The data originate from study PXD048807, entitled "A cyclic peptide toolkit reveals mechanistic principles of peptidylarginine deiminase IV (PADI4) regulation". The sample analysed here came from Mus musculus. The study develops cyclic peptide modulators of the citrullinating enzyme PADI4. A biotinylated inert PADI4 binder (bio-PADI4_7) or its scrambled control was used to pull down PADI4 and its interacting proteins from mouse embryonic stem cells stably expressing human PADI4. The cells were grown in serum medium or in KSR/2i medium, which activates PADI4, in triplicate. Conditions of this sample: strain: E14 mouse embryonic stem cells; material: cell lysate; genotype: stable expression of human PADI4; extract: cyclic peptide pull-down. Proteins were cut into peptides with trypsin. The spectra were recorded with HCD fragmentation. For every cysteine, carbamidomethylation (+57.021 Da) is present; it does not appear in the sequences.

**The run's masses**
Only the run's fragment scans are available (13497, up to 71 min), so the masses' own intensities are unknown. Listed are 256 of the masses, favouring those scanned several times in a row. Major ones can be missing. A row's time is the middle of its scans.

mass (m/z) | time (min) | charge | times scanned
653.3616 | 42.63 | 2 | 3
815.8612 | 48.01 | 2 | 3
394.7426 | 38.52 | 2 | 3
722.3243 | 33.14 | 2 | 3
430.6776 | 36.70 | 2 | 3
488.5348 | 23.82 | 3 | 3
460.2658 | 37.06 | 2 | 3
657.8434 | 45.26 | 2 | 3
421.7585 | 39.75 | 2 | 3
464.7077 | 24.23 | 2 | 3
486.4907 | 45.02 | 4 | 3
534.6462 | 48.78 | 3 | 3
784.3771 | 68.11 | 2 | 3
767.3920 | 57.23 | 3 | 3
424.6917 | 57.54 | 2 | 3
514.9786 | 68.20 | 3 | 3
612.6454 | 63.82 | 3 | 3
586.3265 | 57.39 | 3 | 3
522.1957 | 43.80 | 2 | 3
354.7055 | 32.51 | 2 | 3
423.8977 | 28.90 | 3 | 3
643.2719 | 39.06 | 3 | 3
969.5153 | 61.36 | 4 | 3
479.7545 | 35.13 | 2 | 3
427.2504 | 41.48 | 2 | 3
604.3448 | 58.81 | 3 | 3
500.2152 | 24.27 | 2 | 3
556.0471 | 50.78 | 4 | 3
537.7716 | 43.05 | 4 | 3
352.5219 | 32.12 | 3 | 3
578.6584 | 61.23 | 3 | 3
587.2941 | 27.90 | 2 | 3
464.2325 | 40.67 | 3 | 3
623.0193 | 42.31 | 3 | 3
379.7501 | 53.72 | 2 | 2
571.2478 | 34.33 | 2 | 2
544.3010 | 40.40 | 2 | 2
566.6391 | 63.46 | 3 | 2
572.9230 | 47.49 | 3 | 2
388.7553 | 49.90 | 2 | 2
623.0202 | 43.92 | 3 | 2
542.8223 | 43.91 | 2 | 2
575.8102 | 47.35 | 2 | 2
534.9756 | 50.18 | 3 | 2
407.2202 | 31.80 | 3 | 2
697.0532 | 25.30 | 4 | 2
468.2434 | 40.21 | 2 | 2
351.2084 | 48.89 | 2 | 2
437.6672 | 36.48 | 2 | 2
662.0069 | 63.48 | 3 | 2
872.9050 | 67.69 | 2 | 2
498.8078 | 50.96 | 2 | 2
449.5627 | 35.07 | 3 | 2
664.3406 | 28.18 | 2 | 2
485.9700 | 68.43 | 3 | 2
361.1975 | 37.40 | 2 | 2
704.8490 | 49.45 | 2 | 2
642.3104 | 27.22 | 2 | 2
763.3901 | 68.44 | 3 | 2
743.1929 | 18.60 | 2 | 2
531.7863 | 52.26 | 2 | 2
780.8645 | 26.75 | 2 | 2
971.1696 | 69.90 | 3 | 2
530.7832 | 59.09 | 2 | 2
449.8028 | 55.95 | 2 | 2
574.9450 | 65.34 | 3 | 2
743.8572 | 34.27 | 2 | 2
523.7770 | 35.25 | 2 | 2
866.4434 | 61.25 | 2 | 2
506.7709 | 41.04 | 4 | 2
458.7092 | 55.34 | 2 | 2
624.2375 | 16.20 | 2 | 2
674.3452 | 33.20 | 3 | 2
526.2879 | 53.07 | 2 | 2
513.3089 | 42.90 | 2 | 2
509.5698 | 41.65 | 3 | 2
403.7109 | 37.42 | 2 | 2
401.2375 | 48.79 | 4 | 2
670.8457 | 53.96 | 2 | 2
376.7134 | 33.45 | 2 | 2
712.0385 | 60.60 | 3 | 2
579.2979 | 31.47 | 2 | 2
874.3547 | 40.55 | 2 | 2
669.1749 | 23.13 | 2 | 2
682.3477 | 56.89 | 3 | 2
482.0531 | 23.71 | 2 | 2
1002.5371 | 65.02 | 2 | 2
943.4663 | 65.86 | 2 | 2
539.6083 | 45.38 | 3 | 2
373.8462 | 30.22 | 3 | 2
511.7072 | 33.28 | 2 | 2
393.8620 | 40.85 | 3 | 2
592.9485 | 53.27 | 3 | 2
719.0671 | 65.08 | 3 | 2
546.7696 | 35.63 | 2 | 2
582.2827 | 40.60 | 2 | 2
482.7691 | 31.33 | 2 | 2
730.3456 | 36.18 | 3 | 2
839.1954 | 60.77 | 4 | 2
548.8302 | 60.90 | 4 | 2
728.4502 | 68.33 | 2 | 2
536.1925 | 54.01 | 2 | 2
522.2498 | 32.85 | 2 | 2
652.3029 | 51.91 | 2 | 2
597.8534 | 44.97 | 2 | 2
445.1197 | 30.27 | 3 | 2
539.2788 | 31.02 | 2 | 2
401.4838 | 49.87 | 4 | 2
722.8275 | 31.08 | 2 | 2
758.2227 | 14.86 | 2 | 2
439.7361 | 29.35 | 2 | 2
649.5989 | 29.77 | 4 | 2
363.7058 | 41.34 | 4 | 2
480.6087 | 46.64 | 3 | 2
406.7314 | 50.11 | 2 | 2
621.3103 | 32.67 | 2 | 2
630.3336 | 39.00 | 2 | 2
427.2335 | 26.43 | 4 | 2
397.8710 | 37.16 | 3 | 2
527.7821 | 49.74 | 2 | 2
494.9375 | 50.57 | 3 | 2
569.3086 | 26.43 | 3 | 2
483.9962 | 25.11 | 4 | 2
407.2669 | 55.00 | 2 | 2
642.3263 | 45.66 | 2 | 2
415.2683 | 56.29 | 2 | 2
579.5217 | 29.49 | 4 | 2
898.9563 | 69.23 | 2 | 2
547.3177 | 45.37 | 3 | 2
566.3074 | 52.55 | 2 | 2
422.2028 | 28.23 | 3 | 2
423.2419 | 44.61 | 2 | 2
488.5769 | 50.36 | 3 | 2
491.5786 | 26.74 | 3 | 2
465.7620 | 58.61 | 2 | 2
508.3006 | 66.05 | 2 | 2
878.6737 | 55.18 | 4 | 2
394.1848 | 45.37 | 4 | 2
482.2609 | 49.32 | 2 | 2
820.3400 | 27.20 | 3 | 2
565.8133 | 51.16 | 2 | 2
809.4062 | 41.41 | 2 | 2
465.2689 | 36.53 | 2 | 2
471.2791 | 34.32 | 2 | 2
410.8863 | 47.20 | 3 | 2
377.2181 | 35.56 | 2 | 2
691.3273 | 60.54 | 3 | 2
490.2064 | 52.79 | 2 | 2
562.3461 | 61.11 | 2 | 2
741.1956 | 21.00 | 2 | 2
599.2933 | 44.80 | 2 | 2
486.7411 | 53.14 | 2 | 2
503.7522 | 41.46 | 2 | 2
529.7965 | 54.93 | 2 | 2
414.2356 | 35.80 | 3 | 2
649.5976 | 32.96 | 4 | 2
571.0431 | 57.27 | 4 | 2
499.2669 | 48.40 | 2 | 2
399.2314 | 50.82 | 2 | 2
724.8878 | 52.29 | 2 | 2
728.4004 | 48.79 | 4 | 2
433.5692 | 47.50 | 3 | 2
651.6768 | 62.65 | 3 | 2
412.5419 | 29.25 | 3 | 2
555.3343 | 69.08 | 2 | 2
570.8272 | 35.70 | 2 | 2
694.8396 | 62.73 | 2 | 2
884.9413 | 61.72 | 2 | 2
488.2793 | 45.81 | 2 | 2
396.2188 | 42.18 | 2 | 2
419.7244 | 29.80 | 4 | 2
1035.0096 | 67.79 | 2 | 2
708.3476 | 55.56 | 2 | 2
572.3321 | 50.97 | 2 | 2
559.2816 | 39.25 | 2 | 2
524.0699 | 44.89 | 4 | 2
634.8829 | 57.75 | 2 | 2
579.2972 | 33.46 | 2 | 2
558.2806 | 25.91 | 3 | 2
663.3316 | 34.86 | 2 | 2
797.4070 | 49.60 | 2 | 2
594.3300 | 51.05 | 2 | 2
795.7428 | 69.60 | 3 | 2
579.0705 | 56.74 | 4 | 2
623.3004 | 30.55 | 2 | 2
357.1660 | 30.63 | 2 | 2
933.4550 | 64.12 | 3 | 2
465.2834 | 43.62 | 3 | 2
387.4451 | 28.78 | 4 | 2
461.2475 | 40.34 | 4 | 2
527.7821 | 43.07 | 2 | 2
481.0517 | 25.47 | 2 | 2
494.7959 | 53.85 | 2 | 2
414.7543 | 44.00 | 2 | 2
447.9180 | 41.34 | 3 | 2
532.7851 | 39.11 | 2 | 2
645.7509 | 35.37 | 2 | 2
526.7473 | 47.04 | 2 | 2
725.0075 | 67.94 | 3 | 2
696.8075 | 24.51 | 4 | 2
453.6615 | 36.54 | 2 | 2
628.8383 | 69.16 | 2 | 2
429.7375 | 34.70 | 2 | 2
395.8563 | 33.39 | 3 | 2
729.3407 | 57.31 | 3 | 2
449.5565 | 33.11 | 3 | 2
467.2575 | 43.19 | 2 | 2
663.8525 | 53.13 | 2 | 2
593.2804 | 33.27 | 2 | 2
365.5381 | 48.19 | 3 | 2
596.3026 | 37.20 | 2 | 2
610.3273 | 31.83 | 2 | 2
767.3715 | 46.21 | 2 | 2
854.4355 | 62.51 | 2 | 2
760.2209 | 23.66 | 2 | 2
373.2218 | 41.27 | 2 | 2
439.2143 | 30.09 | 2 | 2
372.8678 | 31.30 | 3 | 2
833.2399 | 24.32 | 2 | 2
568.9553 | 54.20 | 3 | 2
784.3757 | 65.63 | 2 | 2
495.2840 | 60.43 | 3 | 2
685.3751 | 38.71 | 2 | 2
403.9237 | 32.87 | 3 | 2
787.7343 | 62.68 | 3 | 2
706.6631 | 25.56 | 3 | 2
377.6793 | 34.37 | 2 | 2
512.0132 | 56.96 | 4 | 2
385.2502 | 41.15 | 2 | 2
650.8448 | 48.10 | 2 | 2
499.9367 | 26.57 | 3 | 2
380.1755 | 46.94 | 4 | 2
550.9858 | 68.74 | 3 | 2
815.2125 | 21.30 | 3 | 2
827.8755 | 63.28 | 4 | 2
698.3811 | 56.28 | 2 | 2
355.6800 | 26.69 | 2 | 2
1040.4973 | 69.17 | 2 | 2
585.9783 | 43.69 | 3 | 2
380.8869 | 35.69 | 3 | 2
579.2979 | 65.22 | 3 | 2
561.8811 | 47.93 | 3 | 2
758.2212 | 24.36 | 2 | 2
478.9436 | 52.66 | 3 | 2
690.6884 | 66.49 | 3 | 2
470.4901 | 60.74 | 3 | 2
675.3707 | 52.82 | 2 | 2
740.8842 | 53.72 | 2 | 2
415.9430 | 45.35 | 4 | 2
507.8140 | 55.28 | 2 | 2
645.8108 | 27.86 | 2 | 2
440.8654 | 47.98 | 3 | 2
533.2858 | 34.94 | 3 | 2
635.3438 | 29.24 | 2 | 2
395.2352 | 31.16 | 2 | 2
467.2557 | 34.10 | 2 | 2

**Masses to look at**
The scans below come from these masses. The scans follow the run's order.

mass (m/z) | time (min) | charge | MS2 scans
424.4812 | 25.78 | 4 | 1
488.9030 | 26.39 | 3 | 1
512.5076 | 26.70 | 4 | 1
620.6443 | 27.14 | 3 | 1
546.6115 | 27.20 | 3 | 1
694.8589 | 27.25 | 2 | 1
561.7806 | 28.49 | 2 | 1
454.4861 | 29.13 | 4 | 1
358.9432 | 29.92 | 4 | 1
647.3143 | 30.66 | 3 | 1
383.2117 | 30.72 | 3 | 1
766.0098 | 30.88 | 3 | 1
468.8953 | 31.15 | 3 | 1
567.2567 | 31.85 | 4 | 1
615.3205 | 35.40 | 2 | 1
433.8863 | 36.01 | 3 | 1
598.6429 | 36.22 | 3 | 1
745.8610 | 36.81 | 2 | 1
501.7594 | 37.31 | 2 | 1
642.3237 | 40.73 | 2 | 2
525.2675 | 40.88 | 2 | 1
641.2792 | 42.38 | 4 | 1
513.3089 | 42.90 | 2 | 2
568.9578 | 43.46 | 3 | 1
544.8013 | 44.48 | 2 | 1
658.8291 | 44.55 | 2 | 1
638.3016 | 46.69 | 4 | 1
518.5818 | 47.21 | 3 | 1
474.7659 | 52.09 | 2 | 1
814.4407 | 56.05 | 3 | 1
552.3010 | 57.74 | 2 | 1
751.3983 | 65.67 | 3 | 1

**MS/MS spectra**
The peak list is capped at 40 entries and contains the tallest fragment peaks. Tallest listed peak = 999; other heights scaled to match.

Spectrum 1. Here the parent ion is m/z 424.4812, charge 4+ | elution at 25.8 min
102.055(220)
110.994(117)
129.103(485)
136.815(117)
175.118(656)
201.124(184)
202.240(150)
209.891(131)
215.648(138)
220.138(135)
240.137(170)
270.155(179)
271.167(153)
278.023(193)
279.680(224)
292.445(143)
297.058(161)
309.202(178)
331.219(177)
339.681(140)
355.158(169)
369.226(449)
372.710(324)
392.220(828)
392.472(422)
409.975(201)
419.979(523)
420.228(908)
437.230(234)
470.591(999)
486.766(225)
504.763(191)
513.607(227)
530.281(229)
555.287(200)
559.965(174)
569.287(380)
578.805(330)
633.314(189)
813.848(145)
Peak identities:
m/z 175.118: y1 +R
m/z 331.219: y2 +R
m/z 215.648: y3^2 +V
m/z 279.680: y4^2 +Q
m/z 372.710: y6^2 +GE
m/z 437.230: y7^2 +E
m/z 486.766: y8^2 +V
m/z 530.281: y9^2 +S
m/z 578.805: y10^2 +P
m/z 470.591: y12^3 +PR
m/z 392.220: y13^4 +R
m/z 270.155: b4^2
m/z 504.763: b9^2
m/z 569.287: b10^2 +E
m/z 633.314: b11^2 +Q
m/z 271.167: y4-17^2
m/z 102.055: a1
m/z 419.979: precursor-18^4
m/z 420.228: precursor-17^4
m/z 392.472: y13^4 iso1
Best hit: ERPRPSVEGEQVRR (0.99)

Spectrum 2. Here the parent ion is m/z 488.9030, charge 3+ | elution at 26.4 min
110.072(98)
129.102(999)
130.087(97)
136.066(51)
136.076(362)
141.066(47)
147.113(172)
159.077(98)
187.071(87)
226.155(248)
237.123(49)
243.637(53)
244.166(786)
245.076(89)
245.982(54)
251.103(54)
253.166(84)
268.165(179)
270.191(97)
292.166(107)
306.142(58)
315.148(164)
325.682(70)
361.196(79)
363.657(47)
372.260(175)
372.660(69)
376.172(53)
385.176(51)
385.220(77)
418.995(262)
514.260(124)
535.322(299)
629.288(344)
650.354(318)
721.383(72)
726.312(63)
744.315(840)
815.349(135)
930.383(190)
Peak identities:
m/z 147.113: y1 +K
m/z 244.166: y2 +P
m/z 372.260: y3 +K
m/z 535.322: y4 +Y
m/z 268.165: y4^2
m/z 650.354: y5 +D
m/z 325.682: y5^2
m/z 721.383: y6 +A
m/z 361.196: y6^2
m/z 270.191: b2 +LR
m/z 385.220: b3 +D
m/z 514.260: b4 +E
m/z 629.288: b5 +D
m/z 315.148: b5^2
m/z 744.315: b6 +D
m/z 372.660: b6^2
m/z 815.349: b7 +A
m/z 930.383: b8 +D
m/z 129.102: y1-18
m/z 130.087: y1-17
m/z 226.155: y2-18
m/z 253.166: b2-17
m/z 306.142: b5-18^2
m/z 726.312: b6-18
m/z 363.657: b6-18^2
m/z 159.077: internal-DA-28
m/z 187.071: internal-DA
m/z 245.076: internal-DE
m/z 292.166: internal-YK
m/z 136.076: imm(Y)
Best hit: LRDEDDADYKPK (0.99)

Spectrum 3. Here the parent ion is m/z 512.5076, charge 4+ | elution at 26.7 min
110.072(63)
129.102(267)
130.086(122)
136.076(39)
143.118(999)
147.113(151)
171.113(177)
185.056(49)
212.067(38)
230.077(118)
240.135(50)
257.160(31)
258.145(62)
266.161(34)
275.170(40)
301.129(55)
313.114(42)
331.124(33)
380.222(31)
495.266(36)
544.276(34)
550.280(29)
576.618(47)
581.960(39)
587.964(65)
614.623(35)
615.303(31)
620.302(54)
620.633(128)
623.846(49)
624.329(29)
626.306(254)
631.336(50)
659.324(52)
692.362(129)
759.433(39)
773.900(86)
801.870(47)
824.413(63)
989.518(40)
Peak identities:
m/z 147.113: y1 +K
m/z 275.170: y2 +Q
m/z 631.336: y5 +ENL
m/z 759.433: y6 +K
m/z 380.222: y6^2
m/z 989.518: y8 +TE
m/z 495.266: y8^2
m/z 623.846: y10^2 +KE
m/z 692.362: y11^2 +H
m/z 773.900: y12^2 +Y
m/z 824.413: y13^2 +T
m/z 587.964: y14^3 +N
m/z 626.306: y15^3 +D
m/z 659.324: y16^3 +V
m/z 171.113: b2 +AV
m/z 129.102: y1-18
m/z 130.086: y1-17
m/z 257.160: y2-18
m/z 143.118: a2
m/z 258.145: a3
m/z 230.077: internal-DN
m/z 266.161: internal-HK
m/z 301.129: internal-YH
m/z 313.114: internal-DNT-18
m/z 331.124: internal-DNT
m/z 110.072: imm(H)
m/z 136.076: imm(Y)
Best hit: AVDNTYHKETEKENLQK (0.99)

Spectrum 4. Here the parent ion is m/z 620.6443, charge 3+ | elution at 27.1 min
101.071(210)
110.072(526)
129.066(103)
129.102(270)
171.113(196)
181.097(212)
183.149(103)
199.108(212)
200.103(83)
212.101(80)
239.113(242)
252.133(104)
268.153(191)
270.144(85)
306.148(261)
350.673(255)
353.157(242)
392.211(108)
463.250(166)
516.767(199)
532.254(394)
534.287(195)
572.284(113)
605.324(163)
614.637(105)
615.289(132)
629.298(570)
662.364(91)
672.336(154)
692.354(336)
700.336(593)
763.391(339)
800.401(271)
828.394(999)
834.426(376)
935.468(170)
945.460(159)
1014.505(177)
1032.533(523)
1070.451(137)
Peak identities:
m/z 392.211: y4
m/z 463.250: y5 +A
m/z 534.287: y6 +A
m/z 605.324: y7 +A
m/z 692.354: y8 +S
m/z 763.391: y9 +A
m/z 834.426: y10 +A
m/z 935.468: y11 +T
m/z 1032.533: y12 +P
m/z 516.767: y12^2
m/z 572.284: b5
m/z 629.298: b6 +G
m/z 700.336: b7 +A
m/z 350.673: b7^2
m/z 828.394: b8 +Q
m/z 129.102: y1-18
m/z 1014.505: y12-18
m/z 306.148: b6-18^2
m/z 672.336: a7
m/z 800.401: a8
m/z 614.637: precursor-18^3
m/z 129.066: internal-GA
m/z 171.113: internal-PT-28
m/z 181.097: internal-PT-18
m/z 199.108: internal-PT
m/z 200.103: internal-QA
m/z 252.133: internal-PTA-18
m/z 270.144: internal-PTA
m/z 101.071: imm(Q)
Best hit: REQASGAQPTAASAAASSAK (0.99)

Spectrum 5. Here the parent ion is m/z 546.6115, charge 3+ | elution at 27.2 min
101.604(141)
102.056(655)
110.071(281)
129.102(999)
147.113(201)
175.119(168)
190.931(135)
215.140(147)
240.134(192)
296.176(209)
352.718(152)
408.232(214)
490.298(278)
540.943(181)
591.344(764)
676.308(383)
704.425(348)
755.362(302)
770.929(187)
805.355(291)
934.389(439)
Peak identities:
m/z 147.113: y1 +K
m/z 490.298: y4 +SQK
m/z 591.344: y5 +T
m/z 296.176: y5^2
m/z 704.425: y6 +L
m/z 352.718: y6^2
m/z 755.362: y13^2
m/z 676.308: b6
m/z 805.355: b7 +E
m/z 934.389: b8 +E
m/z 129.102: y1-18
m/z 408.232: y7-18^2
m/z 540.943: precursor-17^3
m/z 215.140: internal-LT
m/z 102.056: imm(E)
Best hit: KSETTEEELTSQKK (0.99)

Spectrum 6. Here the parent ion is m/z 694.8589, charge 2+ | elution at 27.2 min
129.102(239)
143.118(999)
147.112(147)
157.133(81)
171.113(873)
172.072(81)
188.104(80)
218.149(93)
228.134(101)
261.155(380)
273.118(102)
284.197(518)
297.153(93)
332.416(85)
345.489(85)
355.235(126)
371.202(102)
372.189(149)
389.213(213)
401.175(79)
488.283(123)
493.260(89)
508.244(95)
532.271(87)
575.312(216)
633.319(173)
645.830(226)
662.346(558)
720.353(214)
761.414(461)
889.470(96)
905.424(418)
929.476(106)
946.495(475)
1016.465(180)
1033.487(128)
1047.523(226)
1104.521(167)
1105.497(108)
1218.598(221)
Peak identities:
m/z 147.112: y1 +K
m/z 261.155: y2 +N
m/z 389.213: y3 +Q
m/z 488.283: y4 +V
m/z 575.312: y5 +S
m/z 662.346: y6 +S
m/z 761.414: y7 +V
m/z 889.470: y8 +Q
m/z 946.495: y9 +G
m/z 1218.598: y12 +GNT
m/z 171.113: b2 +AV
m/z 228.134: b3 +G
m/z 129.102: y1-18
m/z 371.202: y3-18
m/z 372.189: y3-17
m/z 143.118: a2
m/z 172.072: internal-GN
m/z 273.118: internal-GNT
m/z 401.175: internal-NTGQ
Best hit: AVGNTGQVSSVQNK (0.99)

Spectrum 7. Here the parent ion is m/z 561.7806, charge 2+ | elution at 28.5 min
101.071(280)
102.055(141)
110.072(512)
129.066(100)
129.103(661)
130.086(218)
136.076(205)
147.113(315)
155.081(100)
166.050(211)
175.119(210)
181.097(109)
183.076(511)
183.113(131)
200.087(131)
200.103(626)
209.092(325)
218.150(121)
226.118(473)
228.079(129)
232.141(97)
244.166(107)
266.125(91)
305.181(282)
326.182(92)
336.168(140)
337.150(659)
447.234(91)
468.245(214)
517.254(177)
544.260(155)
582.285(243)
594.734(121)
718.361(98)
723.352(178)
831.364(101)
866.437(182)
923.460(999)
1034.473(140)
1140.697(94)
Peak identities:
m/z 147.113: y1 +K
m/z 218.150: y2 +A
m/z 305.181: y3 +S
m/z 468.245: y4 +Y
m/z 582.285: y5 +N
m/z 866.437: y8 +GNL
m/z 923.460: y9 +G
m/z 200.103: b2 +AQ
m/z 129.103: y1-18
m/z 130.086: y1-17
m/z 517.254: y10-18^2
m/z 183.076: b2-17
m/z 101.071: imm(Q)
m/z 136.076: imm(Y)
Best hit: AQGGNLNYSAK (0.99)

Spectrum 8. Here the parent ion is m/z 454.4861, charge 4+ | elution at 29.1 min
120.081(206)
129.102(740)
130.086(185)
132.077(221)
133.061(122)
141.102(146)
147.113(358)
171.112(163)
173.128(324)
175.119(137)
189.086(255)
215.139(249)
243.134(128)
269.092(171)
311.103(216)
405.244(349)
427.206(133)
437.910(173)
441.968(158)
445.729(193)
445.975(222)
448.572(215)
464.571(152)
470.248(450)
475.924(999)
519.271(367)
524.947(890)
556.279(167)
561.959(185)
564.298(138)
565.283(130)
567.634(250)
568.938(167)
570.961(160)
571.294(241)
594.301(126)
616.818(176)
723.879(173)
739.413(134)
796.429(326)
Peak identities: no assignments
Best hit: no peptide assigned

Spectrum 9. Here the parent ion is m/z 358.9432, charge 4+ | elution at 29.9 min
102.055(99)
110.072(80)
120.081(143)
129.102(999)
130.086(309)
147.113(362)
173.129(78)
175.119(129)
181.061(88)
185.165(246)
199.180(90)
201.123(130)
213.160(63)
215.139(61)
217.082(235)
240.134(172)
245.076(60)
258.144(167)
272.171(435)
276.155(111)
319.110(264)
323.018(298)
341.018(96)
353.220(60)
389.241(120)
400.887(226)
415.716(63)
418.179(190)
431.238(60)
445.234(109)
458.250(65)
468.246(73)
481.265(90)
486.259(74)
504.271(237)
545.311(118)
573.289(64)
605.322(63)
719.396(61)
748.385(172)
Peak identities:
m/z 147.113: y1 +K
m/z 276.155: y2 +E
m/z 389.241: y3 +I
m/z 504.271: y4 +D
m/z 719.396: y6 +SK
m/z 481.265: y8^2 +LE
m/z 545.311: y9^2 +K
m/z 445.234: y11^3 +DE
m/z 129.102: y1-18
m/z 130.086: y1-17
m/z 258.144: y2-18
m/z 486.259: y4-18
m/z 415.716: y7-18^2
m/z 102.055: imm(E)
Best hit: VDEKLESKDIEK (0.99)

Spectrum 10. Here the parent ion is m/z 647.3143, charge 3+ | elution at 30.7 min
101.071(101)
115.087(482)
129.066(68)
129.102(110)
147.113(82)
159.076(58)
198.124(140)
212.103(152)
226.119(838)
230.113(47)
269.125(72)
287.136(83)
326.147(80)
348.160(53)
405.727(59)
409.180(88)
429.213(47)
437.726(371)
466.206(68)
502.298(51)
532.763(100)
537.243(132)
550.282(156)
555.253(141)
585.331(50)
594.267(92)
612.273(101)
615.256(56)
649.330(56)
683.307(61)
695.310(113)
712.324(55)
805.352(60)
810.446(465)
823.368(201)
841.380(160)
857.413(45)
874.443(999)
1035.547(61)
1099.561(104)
Peak identities: no assignments
Best hit: no peptide assigned

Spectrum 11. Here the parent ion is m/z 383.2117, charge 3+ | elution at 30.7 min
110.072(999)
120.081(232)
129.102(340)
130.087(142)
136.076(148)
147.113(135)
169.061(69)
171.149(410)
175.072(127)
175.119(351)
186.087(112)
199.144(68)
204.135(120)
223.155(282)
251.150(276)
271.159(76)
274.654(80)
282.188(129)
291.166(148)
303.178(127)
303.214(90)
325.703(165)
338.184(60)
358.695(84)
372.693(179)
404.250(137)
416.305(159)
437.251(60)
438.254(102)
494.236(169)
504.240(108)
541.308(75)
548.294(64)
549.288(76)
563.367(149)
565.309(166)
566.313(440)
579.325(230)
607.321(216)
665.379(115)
Peak identities:
m/z 147.113: y1 +K
m/z 204.135: y2 +G
m/z 291.166: y3 +S
m/z 404.250: y4 +L
m/z 541.308: y5 +H
m/z 271.159: y5^2
m/z 251.150: b2 +HI
m/z 494.236: b4 +EN
m/z 607.321: b5 +I
m/z 372.693: b6^2 +H
m/z 129.102: y1-18
m/z 130.087: y1-17
m/z 223.155: a2
m/z 579.325: a5
m/z 338.184: internal-HLS
m/z 110.072: imm(H)
Best hit: HIENIHLSGK (0.99)

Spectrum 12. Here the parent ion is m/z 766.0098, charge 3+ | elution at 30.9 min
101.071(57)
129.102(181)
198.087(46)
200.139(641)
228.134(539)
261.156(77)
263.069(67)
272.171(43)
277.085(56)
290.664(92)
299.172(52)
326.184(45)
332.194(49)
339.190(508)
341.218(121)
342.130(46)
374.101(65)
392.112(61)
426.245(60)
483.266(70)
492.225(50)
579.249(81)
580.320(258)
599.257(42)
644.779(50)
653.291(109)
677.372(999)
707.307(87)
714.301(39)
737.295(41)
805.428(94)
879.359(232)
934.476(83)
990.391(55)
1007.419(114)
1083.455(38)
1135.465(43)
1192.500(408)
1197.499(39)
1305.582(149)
Peak identities:
m/z 272.171: y2 +PR
m/z 426.245: y4 +PG
m/z 483.266: y5 +G
m/z 580.320: y6 +P
m/z 290.664: y6^2
m/z 677.372: y7 +P
m/z 339.190: y7^2
m/z 805.428: y8 +Q
m/z 934.476: y9 +E
m/z 198.087: b2-18
m/z 326.184: b3-18
m/z 1083.455: b11-17
m/z 1197.499: b12-18
m/z 599.257: b12-18^2
m/z 737.295: b14-18^2
m/z 101.071: a1
m/z 263.069: internal-DM[Oxidation]
m/z 277.085: internal-M[Oxidation]E
m/z 342.130: internal-PED
m/z 374.101: internal-EDM[Oxidation]-18
m/z 392.112: internal-EDM[Oxidation]
Best hit: QSKPEDSAGAEDM[Oxidation]EQPPGPGPR (0.90)
Apparently also in the isolation window: NIIGQQGDQSCANK (2+), giving b2 228.134, y2 261.156, y3 332.194, b3 341.218, y4 492.225, y8 879.359, y9 1007.419, y11 1192.500, y12 1305.582

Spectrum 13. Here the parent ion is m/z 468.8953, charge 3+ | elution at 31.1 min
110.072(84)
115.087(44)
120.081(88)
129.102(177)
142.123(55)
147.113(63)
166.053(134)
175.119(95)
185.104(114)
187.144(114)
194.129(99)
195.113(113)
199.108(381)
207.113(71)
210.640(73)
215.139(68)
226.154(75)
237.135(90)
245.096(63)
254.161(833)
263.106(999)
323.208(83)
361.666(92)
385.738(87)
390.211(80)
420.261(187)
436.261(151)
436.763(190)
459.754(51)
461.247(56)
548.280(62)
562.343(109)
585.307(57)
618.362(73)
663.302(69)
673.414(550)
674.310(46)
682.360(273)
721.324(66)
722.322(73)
Peak identities:
m/z 175.119: y1 +R
m/z 390.211: y3 +SQ
m/z 461.247: y4 +A
m/z 548.280: y5 +S
m/z 663.302: y6 +D
Best hit: VANVSAAEDSASQR (0.90)

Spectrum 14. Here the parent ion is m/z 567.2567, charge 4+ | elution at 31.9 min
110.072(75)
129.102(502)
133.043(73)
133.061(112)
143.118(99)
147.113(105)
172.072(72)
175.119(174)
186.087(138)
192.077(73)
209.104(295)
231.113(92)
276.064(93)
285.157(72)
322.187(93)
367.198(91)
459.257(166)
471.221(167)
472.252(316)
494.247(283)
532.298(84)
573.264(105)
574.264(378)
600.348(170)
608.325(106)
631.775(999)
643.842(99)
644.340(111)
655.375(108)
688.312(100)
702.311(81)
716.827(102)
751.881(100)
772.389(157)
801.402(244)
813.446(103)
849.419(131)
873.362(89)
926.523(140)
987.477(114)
Peak identities:
m/z 175.119: y1 +R
m/z 472.252: y4 +PAE
m/z 600.348: y5 +K
m/z 772.389: y7 +GD
m/z 987.477: y9 +SQ
m/z 494.247: y9^2
m/z 574.264: y10^2 +C
m/z 631.775: y11^2 +D
m/z 688.312: y12^2 +I
m/z 716.827: y13^2 +G
m/z 573.264: b5-18
m/z 702.311: b6-18
m/z 873.362: b8-18
m/z 172.072: internal-NG
m/z 186.087: internal-QG
m/z 276.064: internal-DC
m/z 285.157: internal-NGI
m/z 133.043: imm(C(cam))
Best hit: EFKGEENGIDCSQGDKPAER (0.90)

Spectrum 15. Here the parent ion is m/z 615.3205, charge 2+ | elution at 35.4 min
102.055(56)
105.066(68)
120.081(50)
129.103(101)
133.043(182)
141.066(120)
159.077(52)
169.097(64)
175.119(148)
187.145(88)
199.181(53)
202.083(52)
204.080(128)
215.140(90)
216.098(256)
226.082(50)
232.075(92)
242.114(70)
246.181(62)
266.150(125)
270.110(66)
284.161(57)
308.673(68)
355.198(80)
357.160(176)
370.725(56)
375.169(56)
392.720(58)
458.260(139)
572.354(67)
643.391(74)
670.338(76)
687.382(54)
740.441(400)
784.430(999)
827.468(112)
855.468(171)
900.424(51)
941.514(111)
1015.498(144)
Peak identities:
m/z 175.119: y1 +R
m/z 308.673: y6^2
m/z 687.382: y7 +A
m/z 784.430: y8 +P
m/z 392.720: y8^2
m/z 855.468: y9 +A
m/z 1015.498: y10 +C
m/z 215.140: b2 +LT
m/z 375.169: b3 +C
m/z 357.160: b3-18
m/z 187.145: a2
m/z 169.097: internal-AP
m/z 204.080: internal-CA-28
m/z 232.075: internal-CA
m/z 242.114: internal-PSG
m/z 266.150: internal-PAP
m/z 133.043: imm(C(cam))
Best hit: LTCAPAPSGSLR (0.99)

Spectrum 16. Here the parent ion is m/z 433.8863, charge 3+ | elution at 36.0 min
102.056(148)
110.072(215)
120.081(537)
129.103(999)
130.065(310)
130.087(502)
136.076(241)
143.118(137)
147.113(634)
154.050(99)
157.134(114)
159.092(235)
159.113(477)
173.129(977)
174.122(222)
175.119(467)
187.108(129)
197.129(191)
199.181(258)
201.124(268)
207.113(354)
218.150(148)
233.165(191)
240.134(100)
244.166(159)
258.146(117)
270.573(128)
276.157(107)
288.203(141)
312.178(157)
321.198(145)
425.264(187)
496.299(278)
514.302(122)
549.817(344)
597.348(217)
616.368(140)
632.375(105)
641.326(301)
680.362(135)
Peak identities:
m/z 175.119: y1 +R
m/z 312.178: y2 +H
m/z 425.264: y3 +L
m/z 496.299: y4 +A
m/z 597.348: y5 +T
m/z 102.056: imm(E)
m/z 110.072: imm(H)
m/z 159.092: imm(W)
Best hit: DKESGWTALHR (0.98)

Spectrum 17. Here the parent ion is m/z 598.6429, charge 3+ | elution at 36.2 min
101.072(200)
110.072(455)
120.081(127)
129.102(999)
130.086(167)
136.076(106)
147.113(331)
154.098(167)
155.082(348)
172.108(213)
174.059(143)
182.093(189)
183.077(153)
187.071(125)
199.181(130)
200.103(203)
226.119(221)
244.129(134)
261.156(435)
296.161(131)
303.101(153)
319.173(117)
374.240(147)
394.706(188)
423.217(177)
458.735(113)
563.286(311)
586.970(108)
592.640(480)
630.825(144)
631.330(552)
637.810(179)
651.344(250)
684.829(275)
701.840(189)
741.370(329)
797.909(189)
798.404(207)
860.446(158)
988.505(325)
Peak identities:
m/z 147.113: y1 +K
m/z 261.156: y2 +N
m/z 374.240: y3 +L
m/z 860.446: y7
m/z 988.505: y9 +GA
m/z 563.286: y10^2 +H
m/z 684.829: y12^2 +NE
m/z 741.370: y13^2 +L
m/z 797.909: y14^2 +L
m/z 200.103: b2 +QA
m/z 129.102: y1-18
m/z 130.086: y1-17
m/z 244.129: y2-17
m/z 182.093: b2-18
m/z 183.077: b2-17
m/z 296.161: b3-17
m/z 651.344: b6-18
m/z 394.706: b7-18^2
m/z 423.217: b8-18^2
m/z 458.735: b9-18^2
m/z 637.810: b12-18^2
m/z 701.840: b13-18^2
m/z 101.072: a1
m/z 172.108: a2
m/z 592.640: precursor-18^3
m/z 110.072: imm(H)
m/z 798.404: y14^2 iso1
Best hit: QALLNEHGATQEQLNK (0.99)

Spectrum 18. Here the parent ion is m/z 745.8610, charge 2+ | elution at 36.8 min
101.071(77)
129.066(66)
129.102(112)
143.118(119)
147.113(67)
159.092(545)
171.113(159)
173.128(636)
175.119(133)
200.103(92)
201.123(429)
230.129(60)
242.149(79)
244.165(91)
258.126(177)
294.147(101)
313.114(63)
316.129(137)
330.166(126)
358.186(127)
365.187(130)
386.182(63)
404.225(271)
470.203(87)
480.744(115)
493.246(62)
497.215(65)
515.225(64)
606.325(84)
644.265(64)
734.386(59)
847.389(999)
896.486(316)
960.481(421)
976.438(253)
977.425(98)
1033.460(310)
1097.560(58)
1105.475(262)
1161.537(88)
Peak identities:
m/z 147.113: y1 +K
m/z 294.147: y2 +M[Oxidation]
m/z 365.187: y3 +A
m/z 493.246: y4 +Q
m/z 606.325: y5 +L
m/z 734.386: y6 +Q
m/z 960.481: y8 +PE
m/z 480.744: y8^2
m/z 201.123: b2 +SL
m/z 330.166: b3 +E
m/z 129.102: y1-18
m/z 896.486: y8-64
m/z 1097.560: y10-64
m/z 173.128: a2
m/z 101.071: imm(Q)
Best hit: SLESNPEQLQAM[Oxidation]K (0.99)

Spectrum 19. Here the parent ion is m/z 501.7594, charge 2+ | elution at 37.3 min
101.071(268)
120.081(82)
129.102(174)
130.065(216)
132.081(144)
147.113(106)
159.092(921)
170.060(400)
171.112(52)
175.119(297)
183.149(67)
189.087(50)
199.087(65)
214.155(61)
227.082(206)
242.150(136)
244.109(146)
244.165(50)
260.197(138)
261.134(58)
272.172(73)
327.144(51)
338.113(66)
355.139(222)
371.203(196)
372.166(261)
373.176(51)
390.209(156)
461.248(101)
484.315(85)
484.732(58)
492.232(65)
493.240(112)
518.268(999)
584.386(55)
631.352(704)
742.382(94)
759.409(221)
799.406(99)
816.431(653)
Peak identities:
m/z 175.119: y1 +R
m/z 390.209: y3 +SQ
m/z 461.248: y4 +A
m/z 518.268: y5 +G
m/z 631.352: y6 +L
m/z 759.409: y7 +Q
m/z 816.431: y8 +G
m/z 244.109: b2 +WG
m/z 372.166: b3 +Q
m/z 742.382: y7-17
m/z 371.203: y7-18^2
m/z 799.406: y8-17
m/z 355.139: b3-17
m/z 171.112: internal-LG
m/z 214.155: internal-QL-28
m/z 242.150: internal-QL
m/z 101.071: imm(Q)
m/z 159.092: imm(W)
Best hit: WGQLGASQR (0.99)

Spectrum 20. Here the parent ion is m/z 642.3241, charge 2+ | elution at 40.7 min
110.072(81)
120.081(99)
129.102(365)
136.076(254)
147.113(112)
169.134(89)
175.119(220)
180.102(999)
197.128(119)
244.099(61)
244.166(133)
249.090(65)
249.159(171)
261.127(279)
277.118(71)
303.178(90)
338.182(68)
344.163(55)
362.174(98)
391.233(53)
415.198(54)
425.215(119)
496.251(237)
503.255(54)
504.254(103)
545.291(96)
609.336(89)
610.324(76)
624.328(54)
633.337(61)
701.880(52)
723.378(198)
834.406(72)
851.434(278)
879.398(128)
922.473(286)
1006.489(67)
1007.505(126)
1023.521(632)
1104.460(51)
Peak identities:
m/z 175.119: y1 +R
m/z 338.182: y2 +Y
m/z 425.215: y3 +S
m/z 496.251: y4 +A
m/z 609.336: y5 +L
m/z 723.378: y6 +N
m/z 851.434: y7 +Q
m/z 922.473: y8 +A
m/z 1023.521: y9 +T
m/z 261.127: b2 +LM[Oxidation]
m/z 362.174: b3 +T
m/z 834.406: y7-17
m/z 1006.489: y9-17
m/z 503.255: y9-18^2
m/z 197.128: b2-64
m/z 344.163: b3-18
m/z 415.198: b4-18
m/z 610.324: precursor-64^2
m/z 249.090: internal-M[Oxidation]T
m/z 136.076: imm(Y)
Best hit: LM[Oxidation]TAQNLASYR (0.99)

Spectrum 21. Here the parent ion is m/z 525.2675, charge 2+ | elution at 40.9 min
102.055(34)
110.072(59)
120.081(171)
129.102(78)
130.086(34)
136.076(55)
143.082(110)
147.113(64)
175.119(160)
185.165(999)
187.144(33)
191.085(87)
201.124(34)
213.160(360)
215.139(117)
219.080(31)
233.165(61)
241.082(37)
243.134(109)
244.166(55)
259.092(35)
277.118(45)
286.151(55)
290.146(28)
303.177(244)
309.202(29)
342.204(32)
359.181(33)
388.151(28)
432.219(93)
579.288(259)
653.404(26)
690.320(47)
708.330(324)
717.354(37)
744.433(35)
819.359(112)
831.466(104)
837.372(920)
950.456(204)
Peak identities:
m/z 175.119: y1 +R
m/z 303.177: y2 +Q
m/z 432.219: y3 +E
m/z 579.288: y4 +F
m/z 290.146: y4^2
m/z 708.330: y5 +E
m/z 837.372: y6 +E
m/z 950.456: y7 +L
m/z 213.160: b2 +VL
m/z 342.204: b3 +E
m/z 286.151: y2-17
m/z 690.320: y5-18
m/z 819.359: y6-18
m/z 185.165: a2
m/z 215.139: internal-LE-28
m/z 241.082: internal-EE-18
m/z 243.134: internal-LE
m/z 259.092: internal-EE
m/z 277.118: internal-EF
m/z 102.055: imm(E)
m/z 120.081: imm(F)
Best hit: VLEEFEQR (0.99)

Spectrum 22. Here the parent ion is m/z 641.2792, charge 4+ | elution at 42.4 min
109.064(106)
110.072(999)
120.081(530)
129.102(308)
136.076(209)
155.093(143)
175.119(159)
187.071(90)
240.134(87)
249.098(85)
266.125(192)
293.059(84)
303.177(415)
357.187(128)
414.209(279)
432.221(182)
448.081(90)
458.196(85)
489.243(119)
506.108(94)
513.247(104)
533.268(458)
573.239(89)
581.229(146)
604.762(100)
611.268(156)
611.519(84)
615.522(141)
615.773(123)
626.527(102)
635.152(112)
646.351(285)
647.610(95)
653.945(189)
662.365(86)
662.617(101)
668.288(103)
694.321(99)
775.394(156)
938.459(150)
Peak identities:
m/z 175.119: y1 +R
m/z 303.177: y2 +Q
m/z 432.221: y3 +E
m/z 533.268: y4 +T
m/z 646.351: y5 +I
m/z 775.394: y6 +E
m/z 938.459: y7 +Y
m/z 266.125: b2 +HQ
m/z 448.081: b3 +E[Cation:Fe]
m/z 414.209: y3-18
m/z 249.098: b2-17
m/z 187.071: internal-GE
m/z 110.072: imm(H)
m/z 120.081: imm(F)
m/z 136.076: imm(Y)
Best hit: HQEGEIFDTEKEKYEITEQR with an iron(III) ion in place of three protons (+52.911 Da) (unlocalised) (0.40)

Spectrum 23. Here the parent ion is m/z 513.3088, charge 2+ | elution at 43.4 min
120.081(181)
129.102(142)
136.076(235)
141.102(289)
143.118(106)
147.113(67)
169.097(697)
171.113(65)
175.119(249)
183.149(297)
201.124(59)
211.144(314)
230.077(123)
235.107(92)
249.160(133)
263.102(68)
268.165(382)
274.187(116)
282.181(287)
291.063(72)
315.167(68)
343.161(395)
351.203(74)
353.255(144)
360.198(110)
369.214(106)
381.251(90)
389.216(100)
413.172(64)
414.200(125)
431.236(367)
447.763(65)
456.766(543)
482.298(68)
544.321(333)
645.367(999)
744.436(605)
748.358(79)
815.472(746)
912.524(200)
Peak identities:
m/z 175.119: y1 +R
m/z 360.198: y3 +AN
m/z 431.236: y4 +A
m/z 544.321: y5 +L
m/z 645.367: y6 +T
m/z 744.436: y7 +V
m/z 815.472: y8 +A
m/z 912.524: y9 +P
m/z 456.766: y9^2
m/z 211.144: b2 +LP
m/z 282.181: b3 +A
m/z 381.251: b4 +V
m/z 482.298: b5 +T
m/z 447.763: y9-18^2
m/z 183.149: a2
m/z 353.255: a4
m/z 141.102: internal-PA-28
m/z 143.118: internal-AV-28
m/z 169.097: internal-PA
m/z 171.113: internal-AV
m/z 201.124: internal-VT
m/z 268.165: internal-PAV
m/z 369.214: internal-PAVT
Best hit: LPAVTLAANR (0.99)

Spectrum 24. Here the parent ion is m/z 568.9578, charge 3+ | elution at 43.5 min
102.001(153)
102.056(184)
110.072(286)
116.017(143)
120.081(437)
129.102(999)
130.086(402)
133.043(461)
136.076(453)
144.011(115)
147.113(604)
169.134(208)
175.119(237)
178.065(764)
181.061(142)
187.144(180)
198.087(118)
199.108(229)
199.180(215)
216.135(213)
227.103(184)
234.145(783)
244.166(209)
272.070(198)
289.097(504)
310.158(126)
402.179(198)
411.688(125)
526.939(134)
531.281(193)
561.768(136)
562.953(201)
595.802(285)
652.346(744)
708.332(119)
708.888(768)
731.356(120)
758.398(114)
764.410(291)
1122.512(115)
Peak identities:
m/z 147.113: y1 +K
m/z 234.145: y2 +S
m/z 531.281: y9^2
m/z 595.802: y10^2 +E
m/z 652.346: y11^2 +L
m/z 708.888: y12^2 +L
m/z 289.097: b2 +CQ
m/z 402.179: b3 +L
m/z 129.102: y1-18
m/z 130.086: y1-17
m/z 216.135: y2-18
m/z 764.410: y13-17^2
m/z 272.070: b2-17
m/z 133.043: a1
m/z 562.953: precursor-18^3
m/z 102.056: imm(E)
Best hit: CQLLETERDNLVSK (0.90)

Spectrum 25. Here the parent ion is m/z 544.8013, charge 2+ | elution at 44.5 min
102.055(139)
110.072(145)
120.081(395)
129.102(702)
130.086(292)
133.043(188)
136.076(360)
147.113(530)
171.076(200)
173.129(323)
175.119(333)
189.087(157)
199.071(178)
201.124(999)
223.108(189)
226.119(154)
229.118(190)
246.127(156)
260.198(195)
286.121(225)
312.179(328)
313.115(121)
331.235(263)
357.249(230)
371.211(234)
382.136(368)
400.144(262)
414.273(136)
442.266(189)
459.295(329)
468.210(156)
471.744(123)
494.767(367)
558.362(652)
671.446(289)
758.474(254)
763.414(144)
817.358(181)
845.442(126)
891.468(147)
Peak identities:
m/z 147.113: y1 +K
m/z 260.198: y2 +L
m/z 331.235: y3 +A
m/z 459.295: y4 +Q
m/z 558.362: y5 +V
m/z 671.446: y6 +L
m/z 758.474: y7 +S
m/z 129.102: y1-18
m/z 130.086: y1-17
m/z 442.266: y4-17
m/z 199.071: b2-18
m/z 313.115: b3-18
m/z 400.144: b4-18
m/z 102.055: a1
m/z 189.087: a2
Best hit: ESNSLVQALK (0.99)

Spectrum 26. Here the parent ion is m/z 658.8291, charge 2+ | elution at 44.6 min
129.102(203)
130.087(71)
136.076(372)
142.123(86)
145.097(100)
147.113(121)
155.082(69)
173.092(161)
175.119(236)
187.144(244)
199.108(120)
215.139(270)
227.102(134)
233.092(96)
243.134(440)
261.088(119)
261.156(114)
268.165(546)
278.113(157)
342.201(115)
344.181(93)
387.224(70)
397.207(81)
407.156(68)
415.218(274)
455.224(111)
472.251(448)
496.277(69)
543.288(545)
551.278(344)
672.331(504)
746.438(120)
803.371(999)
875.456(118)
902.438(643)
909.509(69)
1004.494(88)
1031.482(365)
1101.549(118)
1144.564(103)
Peak identities:
m/z 175.119: y1 +R
m/z 472.251: y4 +PAE
m/z 543.288: y5 +A
m/z 672.331: y6 +E
m/z 803.371: y7 +M
m/z 902.438: y8 +V
m/z 1031.482: y9 +E
m/z 1144.564: y10 +L
m/z 173.092: b2 +AT
m/z 415.218: b4 +LE
m/z 455.224: y4-17
m/z 155.082: b2-18
m/z 268.165: b3-18
m/z 397.207: b4-18
m/z 496.277: b5-18
m/z 145.097: a2
m/z 387.224: a4
m/z 187.144: internal-TL-28
m/z 215.139: internal-TL
m/z 243.134: internal-LE
m/z 261.088: internal-ME
m/z 342.201: internal-LEV
m/z 344.181: internal-TLE
Best hit: ATLEVMEAPAER (0.99)

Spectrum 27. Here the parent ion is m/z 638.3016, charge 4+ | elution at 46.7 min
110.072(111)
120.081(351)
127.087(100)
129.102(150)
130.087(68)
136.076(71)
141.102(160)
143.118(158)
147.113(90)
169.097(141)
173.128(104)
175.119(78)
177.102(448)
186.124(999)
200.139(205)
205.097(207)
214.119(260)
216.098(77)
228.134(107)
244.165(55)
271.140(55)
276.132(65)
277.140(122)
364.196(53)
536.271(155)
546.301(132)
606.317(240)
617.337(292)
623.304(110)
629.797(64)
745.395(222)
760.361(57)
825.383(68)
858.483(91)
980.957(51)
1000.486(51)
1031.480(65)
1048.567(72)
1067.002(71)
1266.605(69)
Peak identities:
m/z 147.113: y1 +K
m/z 536.271: y4 +PYE
m/z 623.304: y5 +S
m/z 760.361: y6 +H
m/z 1266.605: y10
m/z 980.957: y16^2
m/z 1031.480: y17^2 +T
m/z 1067.002: y18^2 +A
m/z 214.119: b2 +NV
m/z 271.140: b3 +G
m/z 129.102: y1-18
m/z 130.087: y1-17
m/z 186.124: a2
m/z 177.102: internal-GF-28
m/z 205.097: internal-GF
m/z 216.098: internal-TN
m/z 276.132: internal-GFA
m/z 110.072: imm(H)
m/z 120.081: imm(F)
m/z 136.076: imm(Y)
Best hit: NVGFATNNSEHITYLEHSPYEK (0.90)
Apparently also in the isolation window: GINSNNLESQLQATQAAR (3+), giving y1 175.119, y5 546.301, y6 617.337, y7 745.395, y8 858.483

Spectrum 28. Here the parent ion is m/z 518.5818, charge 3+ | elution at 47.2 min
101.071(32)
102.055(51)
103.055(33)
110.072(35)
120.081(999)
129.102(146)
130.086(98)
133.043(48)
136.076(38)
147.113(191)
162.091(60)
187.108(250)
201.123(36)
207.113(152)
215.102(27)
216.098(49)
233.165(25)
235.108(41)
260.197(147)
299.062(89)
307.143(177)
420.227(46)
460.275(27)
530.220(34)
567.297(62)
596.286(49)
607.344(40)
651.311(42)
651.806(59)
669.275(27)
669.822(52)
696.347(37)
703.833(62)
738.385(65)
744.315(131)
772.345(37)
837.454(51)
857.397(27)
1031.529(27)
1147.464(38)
Peak identities:
m/z 147.113: y1 +K
m/z 260.197: y2 +I
m/z 460.275: y4 +AE
m/z 607.344: y5 +F
m/z 738.385: y6 +M
m/z 837.454: y7 +V
m/z 1031.529: y9 +GH
m/z 596.286: y10^2 +C
m/z 703.833: y12^2 +SQ
m/z 235.108: b2 +FS
m/z 129.102: y1-18
m/z 130.086: y1-17
m/z 651.311: y11-18^2
m/z 651.806: y11-17^2
m/z 207.113: a2
m/z 216.098: internal-SQ
m/z 101.071: imm(Q)
m/z 102.055: imm(E)
m/z 110.072: imm(H)
m/z 120.081: imm(F)
m/z 133.043: imm(C(cam))
Best hit: FSQCGHVMFAEIK (0.99)

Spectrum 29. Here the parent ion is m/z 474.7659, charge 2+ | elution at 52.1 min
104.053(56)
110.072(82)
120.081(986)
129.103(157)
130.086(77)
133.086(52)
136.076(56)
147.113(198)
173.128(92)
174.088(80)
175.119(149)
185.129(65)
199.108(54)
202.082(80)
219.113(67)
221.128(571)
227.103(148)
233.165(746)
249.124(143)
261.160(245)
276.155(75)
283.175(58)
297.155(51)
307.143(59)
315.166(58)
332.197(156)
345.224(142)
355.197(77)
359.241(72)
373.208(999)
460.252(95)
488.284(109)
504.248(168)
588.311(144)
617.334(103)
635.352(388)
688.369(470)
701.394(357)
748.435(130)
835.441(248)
Peak identities:
m/z 147.113: y1 +K
m/z 276.155: y2 +E
m/z 373.208: y3 +P
m/z 504.248: y4 +M
m/z 617.334: y5 +L
m/z 688.369: y6 +A
m/z 835.441: y7 +F
m/z 261.160: b2 +IF
m/z 332.197: b3 +A
m/z 129.103: y1-18
m/z 130.086: y1-17
m/z 355.197: y3-18
m/z 233.165: a2
m/z 185.129: internal-AL
m/z 199.108: internal-PE-28
m/z 219.113: internal-FA
m/z 227.103: internal-PE
m/z 104.053: imm(M)
m/z 120.081: imm(F)
Best hit: IFALMPEK (0.99)

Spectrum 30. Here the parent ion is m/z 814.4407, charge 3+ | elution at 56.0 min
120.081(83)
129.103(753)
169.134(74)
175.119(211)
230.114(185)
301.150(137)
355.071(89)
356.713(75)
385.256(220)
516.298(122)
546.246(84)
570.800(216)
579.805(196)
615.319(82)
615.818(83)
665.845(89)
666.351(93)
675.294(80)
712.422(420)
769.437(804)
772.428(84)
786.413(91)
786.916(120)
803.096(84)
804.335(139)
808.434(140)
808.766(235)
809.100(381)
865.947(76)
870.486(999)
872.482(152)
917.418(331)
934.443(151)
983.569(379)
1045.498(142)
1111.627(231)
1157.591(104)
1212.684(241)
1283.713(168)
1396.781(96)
Peak identities:
m/z 175.119: y1 +R
m/z 385.256: y3 +PI
m/z 516.298: y4 +M
m/z 712.422: y6 +PV
m/z 356.713: y6^2
m/z 769.437: y7 +G
m/z 870.486: y8 +T
m/z 983.569: y9 +L
m/z 1111.627: y10 +Q
m/z 1212.684: y11 +T
m/z 1283.713: y12 +A
m/z 1396.781: y13 +L
m/z 301.150: b3 +KGD
m/z 546.246: b6 +SSA
m/z 675.294: b7 +E
m/z 804.335: b8 +E
m/z 917.418: b9 +L
m/z 579.805: b11^2 +KL
m/z 615.319: b12^2 +A
m/z 665.845: b13^2 +T
m/z 786.413: b15^2 +QL
m/z 570.800: b11-18^2
m/z 808.434: precursor-18^3
m/z 808.766: precursor-17^3
m/z 230.114: internal-TQ
m/z 615.818: b12^2 iso1
m/z 666.351: b13^2 iso1
m/z 786.916: b15^2 iso1
m/z 809.100: precursor-17^3 iso1
Best hit: KGDSSAEELKLATQLTGPVMPIR (0.99)

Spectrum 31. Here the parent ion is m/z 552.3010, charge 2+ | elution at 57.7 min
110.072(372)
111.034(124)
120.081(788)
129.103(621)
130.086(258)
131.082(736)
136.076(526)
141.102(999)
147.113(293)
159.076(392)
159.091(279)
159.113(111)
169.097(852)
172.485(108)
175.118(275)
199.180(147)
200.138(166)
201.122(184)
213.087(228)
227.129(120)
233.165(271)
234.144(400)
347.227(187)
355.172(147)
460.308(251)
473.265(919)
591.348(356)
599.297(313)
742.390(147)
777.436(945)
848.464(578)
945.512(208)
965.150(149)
Peak identities:
m/z 147.113: y1 +K
m/z 234.144: y2 +S
m/z 347.227: y3 +L
m/z 460.308: y4 +L
m/z 591.348: y5 +M
m/z 777.436: y6 +W
m/z 848.464: y7 +A
m/z 945.512: y8 +P
m/z 473.265: y8^2
m/z 159.076: b2 +SA
m/z 129.103: y1-18
m/z 130.086: y1-17
m/z 131.082: a2
m/z 141.102: internal-AP-28
m/z 169.097: internal-AP
m/z 201.122: internal-LS
m/z 355.172: internal-PAW
m/z 599.297: internal-PAWML
m/z 159.091: imm(W)
Best hit: SAPAWMLLSK (0.99)

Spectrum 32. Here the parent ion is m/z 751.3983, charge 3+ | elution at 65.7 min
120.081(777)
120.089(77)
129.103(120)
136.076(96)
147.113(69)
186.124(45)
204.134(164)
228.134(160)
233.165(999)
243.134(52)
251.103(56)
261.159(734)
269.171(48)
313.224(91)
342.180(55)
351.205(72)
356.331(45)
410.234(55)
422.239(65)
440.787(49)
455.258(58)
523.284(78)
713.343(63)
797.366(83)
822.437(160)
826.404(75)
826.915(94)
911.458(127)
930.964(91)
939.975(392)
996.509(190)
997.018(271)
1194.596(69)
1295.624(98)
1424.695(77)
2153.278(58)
Peak identities:
m/z 147.113: y1 +K
m/z 204.134: y2 +G
m/z 351.205: y3 +F
m/z 826.404: y15^2
m/z 911.458: y17^2 +GL
m/z 939.975: y18^2 +G
m/z 996.509: y19^2 +I
m/z 261.159: b2 +LF
m/z 129.103: y1-18
m/z 186.124: y2-18
m/z 930.964: y18-18^2
m/z 233.165: a2
m/z 228.134: internal-IGG
m/z 243.134: internal-LE
m/z 313.224: internal-KAL
m/z 120.081: imm(F)
m/z 997.018: y19^2 iso1
Best hit: LFIGGLN[Deamidated]TETNEKALEAVFGK (0.40) / LFIGGLNTETN[Deamidated]EKALEAVFGK (0.40)
The doubt is over which residue is modified.

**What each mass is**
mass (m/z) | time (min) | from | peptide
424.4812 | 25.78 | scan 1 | ERPRPSVEGEQVRR
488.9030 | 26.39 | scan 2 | LRDEDDADYKPK
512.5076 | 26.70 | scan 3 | AVDNTYHKETEKENLQK
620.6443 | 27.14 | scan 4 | REQASGAQPTAASAAASSAK
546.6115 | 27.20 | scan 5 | KSETTEEELTSQKK
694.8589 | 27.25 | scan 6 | AVGNTGQVSSVQNK
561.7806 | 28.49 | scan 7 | AQGGNLNYSAK
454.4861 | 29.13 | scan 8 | unknown
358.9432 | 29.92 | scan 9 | VDEKLESKDIEK
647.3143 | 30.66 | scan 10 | unknown
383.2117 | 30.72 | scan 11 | HIENIHLSGK
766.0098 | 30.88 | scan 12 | QSKPEDSAGAEDM[Oxidation]EQPPGPGPR
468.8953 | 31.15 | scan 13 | VANVSAAEDSASQR
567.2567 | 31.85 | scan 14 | EFKGEENGIDCSQGDKPAER
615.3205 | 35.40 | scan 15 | LTCAPAPSGSLR
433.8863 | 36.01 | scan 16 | DKESGWTALHR
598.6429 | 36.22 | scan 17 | QALLNEHGATQEQLNK
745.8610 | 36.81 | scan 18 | SLESNPEQLQAM[Oxidation]K
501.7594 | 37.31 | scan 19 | WGQLGASQR
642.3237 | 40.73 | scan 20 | LM[Oxidation]TAQNLASYR
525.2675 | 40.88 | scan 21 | VLEEFEQR
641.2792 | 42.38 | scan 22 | HQEGEIFDTEKEKYEITEQR and an iron(III) ion in place of three protons (+52.911 Da), position not fixed by the fragments (only a guess)
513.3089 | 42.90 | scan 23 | LPAVTLAANR
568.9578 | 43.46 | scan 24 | CQLLETERDNLVSK
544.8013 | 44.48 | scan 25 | ESNSLVQALK
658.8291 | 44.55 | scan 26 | ATLEVMEAPAER
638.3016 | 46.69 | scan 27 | NVGFATNNSEHITYLEHSPYEK
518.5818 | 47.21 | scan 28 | FSQCGHVMFAEIK
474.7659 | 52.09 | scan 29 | IFALMPEK
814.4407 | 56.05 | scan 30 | KGDSSAEELKLATQLTGPVMPIR
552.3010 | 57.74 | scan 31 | SAPAWMLLSK
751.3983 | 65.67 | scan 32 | LFIGGLN[Deamidated]TETNEKALEAVFGK (only a guess)